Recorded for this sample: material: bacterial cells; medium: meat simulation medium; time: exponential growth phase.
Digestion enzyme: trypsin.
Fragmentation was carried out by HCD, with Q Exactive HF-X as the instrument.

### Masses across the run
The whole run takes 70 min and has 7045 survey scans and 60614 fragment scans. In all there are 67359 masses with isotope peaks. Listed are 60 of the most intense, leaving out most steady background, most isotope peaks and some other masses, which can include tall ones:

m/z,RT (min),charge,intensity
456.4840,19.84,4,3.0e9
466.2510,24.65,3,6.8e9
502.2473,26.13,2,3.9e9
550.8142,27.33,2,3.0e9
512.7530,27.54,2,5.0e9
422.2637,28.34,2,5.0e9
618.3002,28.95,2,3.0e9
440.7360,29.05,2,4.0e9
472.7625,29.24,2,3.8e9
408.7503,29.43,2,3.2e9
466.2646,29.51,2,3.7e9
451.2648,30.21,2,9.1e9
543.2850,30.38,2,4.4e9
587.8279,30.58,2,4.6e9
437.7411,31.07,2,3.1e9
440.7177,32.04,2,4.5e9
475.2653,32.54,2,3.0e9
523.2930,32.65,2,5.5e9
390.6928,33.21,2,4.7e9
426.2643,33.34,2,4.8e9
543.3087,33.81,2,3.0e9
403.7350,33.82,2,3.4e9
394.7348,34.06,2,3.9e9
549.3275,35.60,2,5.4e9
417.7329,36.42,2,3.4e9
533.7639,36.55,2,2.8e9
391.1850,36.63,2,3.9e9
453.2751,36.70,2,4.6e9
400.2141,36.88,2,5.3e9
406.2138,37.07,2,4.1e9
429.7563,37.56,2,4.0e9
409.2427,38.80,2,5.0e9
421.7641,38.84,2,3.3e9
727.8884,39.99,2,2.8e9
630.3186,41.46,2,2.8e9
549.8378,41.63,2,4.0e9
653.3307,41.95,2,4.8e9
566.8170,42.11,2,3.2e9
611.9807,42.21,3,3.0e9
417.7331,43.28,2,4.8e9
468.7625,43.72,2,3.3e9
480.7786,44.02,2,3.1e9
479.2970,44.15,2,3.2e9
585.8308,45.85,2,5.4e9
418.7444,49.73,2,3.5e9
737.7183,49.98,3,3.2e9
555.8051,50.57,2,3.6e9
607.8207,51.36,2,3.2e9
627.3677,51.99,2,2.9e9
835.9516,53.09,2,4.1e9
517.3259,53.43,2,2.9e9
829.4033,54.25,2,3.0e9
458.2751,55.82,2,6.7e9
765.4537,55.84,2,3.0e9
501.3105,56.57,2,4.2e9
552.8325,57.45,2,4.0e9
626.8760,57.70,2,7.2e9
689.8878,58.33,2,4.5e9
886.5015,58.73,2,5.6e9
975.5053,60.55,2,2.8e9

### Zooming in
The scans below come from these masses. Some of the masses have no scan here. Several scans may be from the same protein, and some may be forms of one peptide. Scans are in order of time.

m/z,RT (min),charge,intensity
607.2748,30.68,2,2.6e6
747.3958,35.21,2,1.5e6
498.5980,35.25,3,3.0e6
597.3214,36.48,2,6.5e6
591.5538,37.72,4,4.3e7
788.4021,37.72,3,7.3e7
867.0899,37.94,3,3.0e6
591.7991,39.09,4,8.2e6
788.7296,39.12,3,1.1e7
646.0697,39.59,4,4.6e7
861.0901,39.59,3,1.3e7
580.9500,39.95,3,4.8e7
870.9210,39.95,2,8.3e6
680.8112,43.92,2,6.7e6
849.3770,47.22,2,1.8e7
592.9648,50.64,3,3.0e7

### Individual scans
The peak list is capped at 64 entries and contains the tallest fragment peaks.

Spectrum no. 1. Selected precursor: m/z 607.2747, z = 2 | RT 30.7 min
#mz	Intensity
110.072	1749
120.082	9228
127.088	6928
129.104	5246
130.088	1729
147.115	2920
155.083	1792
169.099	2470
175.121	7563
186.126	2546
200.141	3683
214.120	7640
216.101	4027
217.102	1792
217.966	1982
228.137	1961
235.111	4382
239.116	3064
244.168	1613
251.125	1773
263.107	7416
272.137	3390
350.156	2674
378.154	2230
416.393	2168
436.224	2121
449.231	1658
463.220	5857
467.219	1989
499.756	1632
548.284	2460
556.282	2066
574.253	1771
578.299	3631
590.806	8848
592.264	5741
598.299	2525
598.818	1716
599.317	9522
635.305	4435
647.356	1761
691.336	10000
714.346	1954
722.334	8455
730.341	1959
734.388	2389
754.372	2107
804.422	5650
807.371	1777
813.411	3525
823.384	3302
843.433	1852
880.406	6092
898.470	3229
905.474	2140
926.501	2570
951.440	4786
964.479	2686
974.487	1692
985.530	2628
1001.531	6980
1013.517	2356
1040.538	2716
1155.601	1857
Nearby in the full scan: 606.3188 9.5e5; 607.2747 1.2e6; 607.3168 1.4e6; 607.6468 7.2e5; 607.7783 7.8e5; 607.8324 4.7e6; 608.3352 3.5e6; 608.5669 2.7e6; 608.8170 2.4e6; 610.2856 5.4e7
Proposed peptide: FDAGTSGGMSGAR
Probability correct: 99%
Peak annotations: immonium F 120.082, y1 175.121, int(SGA) 216.101, a2 235.111, b2 263.107, y11-H2O++ 467.219, y7 635.305, y8 722.334, y9 823.384, y10 880.406, y11 951.440

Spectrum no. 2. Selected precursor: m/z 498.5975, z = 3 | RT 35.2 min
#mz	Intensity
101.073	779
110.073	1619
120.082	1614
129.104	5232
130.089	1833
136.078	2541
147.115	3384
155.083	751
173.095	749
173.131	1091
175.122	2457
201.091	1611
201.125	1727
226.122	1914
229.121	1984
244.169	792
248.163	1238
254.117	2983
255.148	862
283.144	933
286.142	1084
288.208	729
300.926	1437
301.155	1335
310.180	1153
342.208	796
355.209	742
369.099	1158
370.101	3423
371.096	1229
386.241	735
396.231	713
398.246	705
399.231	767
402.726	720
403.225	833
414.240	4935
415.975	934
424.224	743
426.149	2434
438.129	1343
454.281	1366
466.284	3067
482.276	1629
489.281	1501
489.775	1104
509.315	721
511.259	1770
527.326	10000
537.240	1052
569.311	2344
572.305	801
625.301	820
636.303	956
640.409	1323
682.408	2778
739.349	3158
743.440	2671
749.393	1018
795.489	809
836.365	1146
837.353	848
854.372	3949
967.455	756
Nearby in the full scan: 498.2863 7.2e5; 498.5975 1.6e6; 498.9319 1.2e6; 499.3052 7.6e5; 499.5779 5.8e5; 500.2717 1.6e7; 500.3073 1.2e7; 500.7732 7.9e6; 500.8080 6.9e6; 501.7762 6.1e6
Proposed peptide: KGDIIIDGGNSNYK
Probability correct: 99%
Peak annotations: y1-H2O 129.104, y1-NH3 130.089, immonium Y 136.078, y1 147.115, b3-H2O 283.144, int(GDI) 286.142, b3 301.155, y2 310.180, int(DII) 342.208, b4-H2O 396.231, int(GDII) 399.231, b4 414.240, y3 424.224, b5-H2O 509.315, y4 511.259, b5 527.326, y5 625.301, b6 640.409, y7 739.349, y8-H2O 836.365, y8-NH3 837.353, y8 854.372, y9 967.455

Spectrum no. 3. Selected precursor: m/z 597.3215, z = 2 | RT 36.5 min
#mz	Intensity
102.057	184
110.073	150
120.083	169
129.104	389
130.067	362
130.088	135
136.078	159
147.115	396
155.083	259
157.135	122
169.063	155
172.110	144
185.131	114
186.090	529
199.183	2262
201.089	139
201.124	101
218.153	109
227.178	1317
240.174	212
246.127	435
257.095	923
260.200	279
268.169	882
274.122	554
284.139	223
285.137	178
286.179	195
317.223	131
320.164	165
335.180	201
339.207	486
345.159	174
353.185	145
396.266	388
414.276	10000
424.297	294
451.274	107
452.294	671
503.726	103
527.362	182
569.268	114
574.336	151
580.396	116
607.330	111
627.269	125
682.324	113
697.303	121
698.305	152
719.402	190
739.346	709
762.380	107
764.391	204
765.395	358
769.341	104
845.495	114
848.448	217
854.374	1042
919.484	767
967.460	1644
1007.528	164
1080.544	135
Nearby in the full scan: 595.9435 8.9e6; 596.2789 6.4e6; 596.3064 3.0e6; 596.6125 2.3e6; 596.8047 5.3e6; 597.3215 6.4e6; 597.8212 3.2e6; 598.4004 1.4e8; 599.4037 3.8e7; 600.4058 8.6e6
Against scan 2, this peptide measures about 300.14 Da lighter. The peaks in common include scan 2's y1, y7, y8 and y9. Moved by the same mass: that scan's b5 to 227.178 (b2 here).
Proposed peptide: IIIDGGNSNYK
Probability correct: 99%
Peak annotations: y1-H2O 129.104, y1-NH3 130.088, immonium Y 136.078, y1 147.115, a2 199.183, b2 227.178, y6 682.324, y7 739.346, y8 854.374, y9 967.460, y10 1080.544

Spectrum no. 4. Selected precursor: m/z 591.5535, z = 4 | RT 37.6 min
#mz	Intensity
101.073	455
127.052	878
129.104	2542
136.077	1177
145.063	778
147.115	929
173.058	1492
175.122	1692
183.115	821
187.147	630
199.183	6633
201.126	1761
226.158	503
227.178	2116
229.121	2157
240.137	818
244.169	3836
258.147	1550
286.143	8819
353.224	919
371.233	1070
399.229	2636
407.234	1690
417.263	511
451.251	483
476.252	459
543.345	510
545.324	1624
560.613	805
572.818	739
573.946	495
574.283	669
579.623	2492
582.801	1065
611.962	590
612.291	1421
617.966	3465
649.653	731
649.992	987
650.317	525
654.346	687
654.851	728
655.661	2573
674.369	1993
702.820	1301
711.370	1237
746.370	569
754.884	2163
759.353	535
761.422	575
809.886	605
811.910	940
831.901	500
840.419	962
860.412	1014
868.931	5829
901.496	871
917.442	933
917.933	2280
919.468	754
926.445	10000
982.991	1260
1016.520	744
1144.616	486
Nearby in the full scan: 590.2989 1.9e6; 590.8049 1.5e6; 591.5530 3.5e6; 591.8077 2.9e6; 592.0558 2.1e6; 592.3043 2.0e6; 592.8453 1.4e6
Proposed peptide: GDIIIDGGNSNYKDNLEQNKR
Probability correct: 99%
Peak annotations: immonium Q 101.073, immonium Y 136.077, a2 145.063, b2 173.058, y1 175.122, int(II-CO) 199.183, int(DI-CO) 201.126, int(II) 227.178, int(DI) 229.121, a3 258.147, b3 286.143, a4 371.233, b4 399.229, y3 417.263, y7++ 451.251, y4 545.324, y14+++ 560.613, y9++ 572.818, y15+++ 579.623, y16+++ 617.966, y10++ 654.346, y10++ M+1 654.851, y17+++ 655.661, y5 674.369, y11++ 711.370, y12-NH3++ 746.370, y12++ 754.884, y13++ 811.910, y14-NH3++ 831.901, y14++ 840.419, y15-NH3++ 860.412, y15++ 868.931, y7 901.496, y16-H2O++ 917.442, y16-NH3++ 917.933, y16++ 926.445, y17++ 982.991, y8 1016.520, y9 1144.616

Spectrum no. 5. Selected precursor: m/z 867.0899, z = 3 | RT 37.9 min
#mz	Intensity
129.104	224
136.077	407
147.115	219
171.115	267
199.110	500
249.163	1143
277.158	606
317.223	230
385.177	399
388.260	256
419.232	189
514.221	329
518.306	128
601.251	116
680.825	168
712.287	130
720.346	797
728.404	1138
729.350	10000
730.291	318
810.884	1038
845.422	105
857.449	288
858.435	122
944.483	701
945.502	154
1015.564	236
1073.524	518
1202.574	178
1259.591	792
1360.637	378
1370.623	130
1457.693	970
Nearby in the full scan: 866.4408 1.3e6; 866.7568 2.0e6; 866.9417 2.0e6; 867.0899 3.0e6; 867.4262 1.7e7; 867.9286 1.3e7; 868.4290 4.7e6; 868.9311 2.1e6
Proposed peptide: M[+15.9949]DKGDIIIDGGNSNYKDNLEQNK with an M+2 precursor
Probability correct: 30%
Peak annotations: y1-H2O 129.104, immonium Y 136.077, y1 147.115

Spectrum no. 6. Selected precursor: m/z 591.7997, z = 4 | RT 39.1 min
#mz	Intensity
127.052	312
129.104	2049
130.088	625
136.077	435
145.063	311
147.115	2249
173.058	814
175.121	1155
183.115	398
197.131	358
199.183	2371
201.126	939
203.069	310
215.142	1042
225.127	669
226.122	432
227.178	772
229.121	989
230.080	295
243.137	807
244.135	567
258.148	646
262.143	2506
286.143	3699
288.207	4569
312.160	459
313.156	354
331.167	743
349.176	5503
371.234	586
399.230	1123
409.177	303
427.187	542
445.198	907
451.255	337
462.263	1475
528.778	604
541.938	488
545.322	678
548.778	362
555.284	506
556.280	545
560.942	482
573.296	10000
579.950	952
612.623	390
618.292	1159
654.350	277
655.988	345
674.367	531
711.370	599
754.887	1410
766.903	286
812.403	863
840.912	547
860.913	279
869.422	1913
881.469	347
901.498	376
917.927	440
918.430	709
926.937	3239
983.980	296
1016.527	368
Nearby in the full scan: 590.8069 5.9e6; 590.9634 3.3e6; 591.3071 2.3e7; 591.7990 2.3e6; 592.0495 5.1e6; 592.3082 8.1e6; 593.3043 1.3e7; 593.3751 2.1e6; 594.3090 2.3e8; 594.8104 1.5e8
Relative to scan 4, this peptide measures about 0.98 Da heavier. Recurring here: that scan's y4, y5, y7, y7++, y8, y10++, y11++ and y12++. Shifted by that mass, divided by the ion's charge: scan 4's y13++ to 812.403, y14++ to 840.912, y14+++ to 560.942, y15++ to 869.422, y15+++ to 579.950.
Proposed peptide: GDIIIDGGN[+0.9840]SNYKDNLEQNKR
Probability correct: 98%
Peak annotations: immonium Y 136.077, a2 145.063, b2 173.058, y1 175.121, int(DGG) 230.080, a3 258.148, b3 286.143, a4 371.234, b4 399.230, y7++ 451.255, y13+++ 541.938, y4 545.322, y14+++ 560.942, y15+++ 579.950, y16+++ 618.292, y10++ 654.350, y17+++ 655.988, y5 674.367, y11++ 711.370, y12++ 754.887, y13++ 812.403, y14++ 840.912, y15-NH3++ 860.913, y15++ 869.422, y7 901.498, y16-H2O++ 917.927, y16-NH3++ 918.430, y16++ 926.937, y8 1016.527

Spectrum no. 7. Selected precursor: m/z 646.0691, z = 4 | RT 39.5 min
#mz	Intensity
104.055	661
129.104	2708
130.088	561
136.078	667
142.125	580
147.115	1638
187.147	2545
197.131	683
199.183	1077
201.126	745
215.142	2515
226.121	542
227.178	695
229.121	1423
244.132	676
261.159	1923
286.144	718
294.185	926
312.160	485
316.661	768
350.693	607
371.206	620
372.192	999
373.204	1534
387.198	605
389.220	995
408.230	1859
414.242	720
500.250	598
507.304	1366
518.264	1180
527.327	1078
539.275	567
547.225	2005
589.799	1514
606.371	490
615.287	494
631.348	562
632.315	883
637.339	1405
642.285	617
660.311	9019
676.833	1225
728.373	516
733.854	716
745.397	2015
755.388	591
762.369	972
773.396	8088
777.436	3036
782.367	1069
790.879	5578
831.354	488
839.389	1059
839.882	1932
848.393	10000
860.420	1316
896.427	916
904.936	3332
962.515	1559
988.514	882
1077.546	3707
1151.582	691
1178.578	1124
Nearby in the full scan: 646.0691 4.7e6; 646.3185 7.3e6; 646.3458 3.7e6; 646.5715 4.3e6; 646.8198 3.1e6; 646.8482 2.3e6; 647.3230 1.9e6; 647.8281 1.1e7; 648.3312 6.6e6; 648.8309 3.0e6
Proposed peptide: MDKGDIIIDGGNSNYKDNLEQNK
Probability correct: 99%
Peak annotations: immonium M 104.055, y1-H2O 129.104, y1-NH3 130.088, immonium Y 136.078, y1 147.115, int(II-CO) 199.183, int(DI-CO) 201.126, int(II) 227.178, int(DI) 229.121, y2-NH3 244.132, y2 261.159, int(GDI) 286.144, y3-H2O 371.206, y3-NH3 372.192, y6++ 373.204, b7++ 387.198, y3 389.220, int(KGDI) 414.242, y4-H2O 500.250, y4 518.264, b5 547.225, y5 631.348, a6 632.315, b6 660.311, y11++ 676.833, y6-NH3 728.373, y12++ 733.854, y6 745.397, b7-H2O 755.388, y13++ 762.369, b7 773.396, y14-NH3++ 782.367, y14++ 790.879, y15-H2O++ 839.389, y15-NH3++ 839.882, y15++ 848.393, y7 860.420, y16-NH3++ 896.427, y16++ 904.936, y8 988.514, y9 1151.582
Looks chimeric with: LTDGQGNVVNFK [z=2] - b2 215.142, y2 294.185, y3 408.230, y5 606.371, y7 777.436, y9 962.515, y10 1077.546

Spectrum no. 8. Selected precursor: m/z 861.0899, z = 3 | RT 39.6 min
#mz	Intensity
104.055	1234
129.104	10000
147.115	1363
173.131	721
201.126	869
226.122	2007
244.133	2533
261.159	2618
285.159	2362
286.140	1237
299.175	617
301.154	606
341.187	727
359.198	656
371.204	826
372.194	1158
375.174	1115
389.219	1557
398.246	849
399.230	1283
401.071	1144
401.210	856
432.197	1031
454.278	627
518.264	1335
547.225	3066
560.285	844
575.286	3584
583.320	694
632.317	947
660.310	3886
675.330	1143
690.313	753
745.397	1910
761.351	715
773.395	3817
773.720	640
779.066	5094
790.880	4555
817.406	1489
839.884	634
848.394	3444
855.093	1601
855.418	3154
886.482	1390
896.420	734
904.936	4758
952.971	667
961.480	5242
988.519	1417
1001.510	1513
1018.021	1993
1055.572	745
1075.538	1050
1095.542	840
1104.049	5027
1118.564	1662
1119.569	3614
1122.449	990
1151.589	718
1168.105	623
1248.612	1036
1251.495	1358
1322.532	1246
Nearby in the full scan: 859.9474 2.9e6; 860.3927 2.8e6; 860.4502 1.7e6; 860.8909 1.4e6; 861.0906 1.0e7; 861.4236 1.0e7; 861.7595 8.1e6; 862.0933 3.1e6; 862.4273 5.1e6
The same neutral mass as scan 7, in a different charge state and at about the same time. Recurring here: scan 7's y3, y4, y6, y8, y9, y14++, y15++ and y16++.
Proposed peptide: MDKGDIIIDGGNSNYKDNLEQNK
Probability correct: 99%
Peak annotations: immonium M 104.055, y1-H2O 129.104, y1 147.115, y2-NH3 244.133, y2 261.159, int(DKG) 301.154, y3-NH3 372.194, b3 375.174, y3 389.219, int(GDII) 399.230, b4 432.197, y4 518.264, b5 547.225, a6 632.317, b6 660.310, y6 745.397, b7 773.395, y21+++ 779.066, y14++ 790.880, y22+++ 817.406, y15-NH3++ 839.884, y15++ 848.394, p-H2O+++ 855.093, p-NH3+++ 855.418, b8 886.482, y16-NH3++ 896.420, y16++ 904.936, y17-NH3++ 952.971, y17++ 961.480, y8 988.519, b9 1001.510, y18++ 1018.021, y19++ 1075.538, y20-NH3++ 1095.542, y20++ 1104.049, y9 1151.589, y21++ 1168.105, y10-NH3 1248.612

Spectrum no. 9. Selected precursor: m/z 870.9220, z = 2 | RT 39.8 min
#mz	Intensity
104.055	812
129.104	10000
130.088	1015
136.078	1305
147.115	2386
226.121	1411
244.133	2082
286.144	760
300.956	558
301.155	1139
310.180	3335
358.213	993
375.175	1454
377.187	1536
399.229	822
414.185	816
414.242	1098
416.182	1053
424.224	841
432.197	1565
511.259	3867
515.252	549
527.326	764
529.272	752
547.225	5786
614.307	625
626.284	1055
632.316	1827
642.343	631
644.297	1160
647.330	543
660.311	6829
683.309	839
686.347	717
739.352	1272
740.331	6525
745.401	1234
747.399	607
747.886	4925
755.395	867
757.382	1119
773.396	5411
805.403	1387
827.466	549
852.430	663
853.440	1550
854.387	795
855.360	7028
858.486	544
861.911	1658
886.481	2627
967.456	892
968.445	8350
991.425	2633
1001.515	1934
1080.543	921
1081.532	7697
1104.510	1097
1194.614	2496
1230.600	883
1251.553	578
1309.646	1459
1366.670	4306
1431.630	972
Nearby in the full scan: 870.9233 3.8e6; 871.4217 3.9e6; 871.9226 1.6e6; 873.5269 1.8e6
Compared with scan 2, the neutral mass is about 247.06 Da heavier. The peaks in common include that scan's y1, y2, y3 and y4.
Proposed peptide: MDKGDIIIDGGN[+0.9840]SNYK
Probability correct: 99%
Peak annotations: immonium M 104.055, y1-H2O 129.104, y1-NH3 130.088, immonium Y 136.078, y1 147.115, int(DK) 244.133, int(GDI) 286.144, int(DKG) 301.155, y2 310.180, b3 375.175, int(GDII) 399.229, b4-H2O 414.185, int(KGDI) 414.242, int(DKGD) 416.182, y3 424.224, b4 432.197, y4 511.259, b5 547.225, y5 626.284, a6 632.316, b6 660.311, y6 683.309, y7 740.331, a7 745.401, y14++ 747.886, b7 773.396, y15++ 805.403, y8 855.360, a8 858.486, p-H2O++ 861.911, b8 886.481, y9 968.445, b9 1001.515, y10 1081.532, y11 1194.614, y12 1309.646, y13 1366.670

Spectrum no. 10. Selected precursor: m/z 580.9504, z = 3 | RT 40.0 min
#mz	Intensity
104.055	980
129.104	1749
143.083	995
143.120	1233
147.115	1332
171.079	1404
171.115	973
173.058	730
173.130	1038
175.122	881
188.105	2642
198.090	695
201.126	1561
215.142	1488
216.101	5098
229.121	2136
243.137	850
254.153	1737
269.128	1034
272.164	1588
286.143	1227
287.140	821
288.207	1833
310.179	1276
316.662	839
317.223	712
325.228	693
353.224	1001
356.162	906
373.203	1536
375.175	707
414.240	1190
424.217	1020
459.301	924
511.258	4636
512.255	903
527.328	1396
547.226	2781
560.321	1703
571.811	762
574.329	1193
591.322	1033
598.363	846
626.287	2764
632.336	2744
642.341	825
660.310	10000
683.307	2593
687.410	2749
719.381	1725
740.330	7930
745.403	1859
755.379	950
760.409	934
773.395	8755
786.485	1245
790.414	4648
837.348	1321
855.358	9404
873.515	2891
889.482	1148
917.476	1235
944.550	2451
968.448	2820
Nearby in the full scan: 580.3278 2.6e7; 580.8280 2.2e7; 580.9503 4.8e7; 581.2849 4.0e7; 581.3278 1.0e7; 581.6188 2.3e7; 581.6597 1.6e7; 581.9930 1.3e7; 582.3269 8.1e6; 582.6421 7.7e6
The same neutral mass as scan 9, in a different charge state and at about the same time. Recurring here: that scan's y1, y2, y4, y5, y6, y7, y8 and y9.
Proposed peptide: MDKGDIIIDGGN[+0.9840]SNYK
Probability correct: 95%
Peak annotations: immonium M 104.055, y1-H2O 129.104, y1 147.115, int(GD) 173.058, int(DI-CO) 201.126, int(DI) 229.121, int(GDI) 286.143, y2 310.179, b3 375.175, int(KGDI) 414.240, y4 511.258, b5 547.226, y5 626.287, b6 660.310, y6 683.307, y7 740.330, a7 745.403, b7-H2O 755.379, b7 773.395, y8-H2O 837.348, y8 855.358, y9 968.448

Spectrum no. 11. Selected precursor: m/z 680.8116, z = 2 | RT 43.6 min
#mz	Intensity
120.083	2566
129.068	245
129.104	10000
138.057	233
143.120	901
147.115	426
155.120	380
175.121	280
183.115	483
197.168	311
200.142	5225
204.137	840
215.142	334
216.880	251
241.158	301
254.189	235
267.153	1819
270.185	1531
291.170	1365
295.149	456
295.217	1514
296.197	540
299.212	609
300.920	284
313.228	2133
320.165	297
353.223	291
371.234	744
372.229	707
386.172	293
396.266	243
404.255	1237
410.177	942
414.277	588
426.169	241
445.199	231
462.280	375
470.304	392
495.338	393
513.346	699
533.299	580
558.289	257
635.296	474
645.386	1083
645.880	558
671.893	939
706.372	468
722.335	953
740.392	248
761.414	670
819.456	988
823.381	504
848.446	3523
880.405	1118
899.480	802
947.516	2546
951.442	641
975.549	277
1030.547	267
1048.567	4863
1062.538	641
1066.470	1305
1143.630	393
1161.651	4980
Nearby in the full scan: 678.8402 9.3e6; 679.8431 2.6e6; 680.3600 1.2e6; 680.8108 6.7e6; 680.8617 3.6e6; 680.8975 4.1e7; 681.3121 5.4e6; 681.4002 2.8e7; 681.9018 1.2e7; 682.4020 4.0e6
Against scan 1, the neutral mass is about 147.07 Da heavier. The peaks in common include scan 1's y1, y7, y8, y9, y10 and y11. Moved by the same mass: scan 1's b2 to 410.177 (b3 here).
Proposed peptide: FFDAGTSGGMSGAR
Probability correct: 99%
Peak annotations: immonium F 120.083, y1 175.121, a2 267.153, b2 295.149, b3 410.177, y7 635.296, y8 722.335, y9 823.381, y10 880.405, y11 951.442, y12 1066.470
Looks chimeric with: AKLTVSDLELSGK [z=2] - y1 147.115, b2 200.142, y2 204.137, y3 291.170, b3 313.228, y4 404.255, b4 414.277, b5 513.346, y5 533.299, y7 761.414, y8 848.446, y9 947.516, y10 1048.567, y11 1161.651

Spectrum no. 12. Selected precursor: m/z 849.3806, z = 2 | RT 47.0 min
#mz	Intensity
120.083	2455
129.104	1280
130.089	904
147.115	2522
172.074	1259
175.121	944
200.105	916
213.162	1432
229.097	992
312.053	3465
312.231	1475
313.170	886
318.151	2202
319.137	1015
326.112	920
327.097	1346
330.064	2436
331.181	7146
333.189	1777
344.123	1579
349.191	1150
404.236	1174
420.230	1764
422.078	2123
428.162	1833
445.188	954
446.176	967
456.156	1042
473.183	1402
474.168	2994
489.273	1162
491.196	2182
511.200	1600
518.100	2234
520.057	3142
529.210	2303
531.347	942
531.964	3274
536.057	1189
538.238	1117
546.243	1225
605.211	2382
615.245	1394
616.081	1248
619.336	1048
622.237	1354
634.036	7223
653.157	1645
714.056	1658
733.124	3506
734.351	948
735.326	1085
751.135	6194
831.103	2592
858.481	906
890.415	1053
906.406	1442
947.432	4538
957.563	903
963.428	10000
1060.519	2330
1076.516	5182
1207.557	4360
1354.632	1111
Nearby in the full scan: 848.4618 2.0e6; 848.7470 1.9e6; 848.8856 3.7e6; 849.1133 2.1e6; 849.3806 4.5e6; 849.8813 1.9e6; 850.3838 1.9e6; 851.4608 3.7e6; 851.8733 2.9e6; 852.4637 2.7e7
Proposed peptide: NGGN[+0.9840]FMIGGDDAQAW[+15.9949]K
Probability correct: 99%
Peak annotations: immonium F 120.083, y1-H2O 129.104, y1-NH3 130.089, y1 147.115, b2 172.074, b3 229.097, b4-H2O 326.112, b4-NH3 327.097, y2-H2O 331.181, b4 344.123, y2 349.191, y3 420.230, b5-H2O 473.183, b5-NH3 474.168, b5 491.196, b6-NH3 605.211, b6 622.237, y6 734.351, b7 735.326, y8 906.406, y9 963.428, y10 1076.516, y11 1207.557, y12 1354.632

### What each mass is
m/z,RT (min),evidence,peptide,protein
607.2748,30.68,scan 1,FDAGTSGGMSGAR,gnd
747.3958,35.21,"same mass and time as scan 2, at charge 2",KGDIIIDGGNSNYK,gnd
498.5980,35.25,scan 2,KGDIIIDGGNSNYK,gnd
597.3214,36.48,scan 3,IIIDGGNSNYK,gnd
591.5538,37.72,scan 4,GDIIIDGGNSNYKDNLEQNKR,gnd
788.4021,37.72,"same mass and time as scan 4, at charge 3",GDIIIDGGNSNYKDNLEQNKR,gnd
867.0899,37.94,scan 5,M[+15.9949]DKGDIIIDGGNSNYKDNLEQNK with an M+2 precursor (only a guess),"gnd, if the peptide is right"
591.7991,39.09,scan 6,GDIIIDGGN[+0.9840]SNYKDNLEQNKR,gnd
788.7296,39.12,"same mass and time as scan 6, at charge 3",GDIIIDGGN[+0.9840]SNYKDNLEQNKR,gnd
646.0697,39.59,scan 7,MDKGDIIIDGGNSNYKDNLEQNK,gnd
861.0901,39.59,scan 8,MDKGDIIIDGGNSNYKDNLEQNK,gnd
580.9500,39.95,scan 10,MDKGDIIIDGGN[+0.9840]SNYK,gnd
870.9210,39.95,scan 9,MDKGDIIIDGGN[+0.9840]SNYK,gnd
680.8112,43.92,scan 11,FFDAGTSGGMSGAR,gnd
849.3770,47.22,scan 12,NGGN[+0.9840]FMIGGDDAQAW[+15.9949]K,gnd
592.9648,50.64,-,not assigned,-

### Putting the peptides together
- Scans 1, 2, 3, 4, 6, 7, 8, 9, 10, 11 and 12: 8 peptides of 6-phosphogluconate dehydrogenase, decarboxylating (gnd, A0A9Q3XT22). These scans cover residues 86-109 and 117-146 of its 302 residues. Scan 5 may belong here too.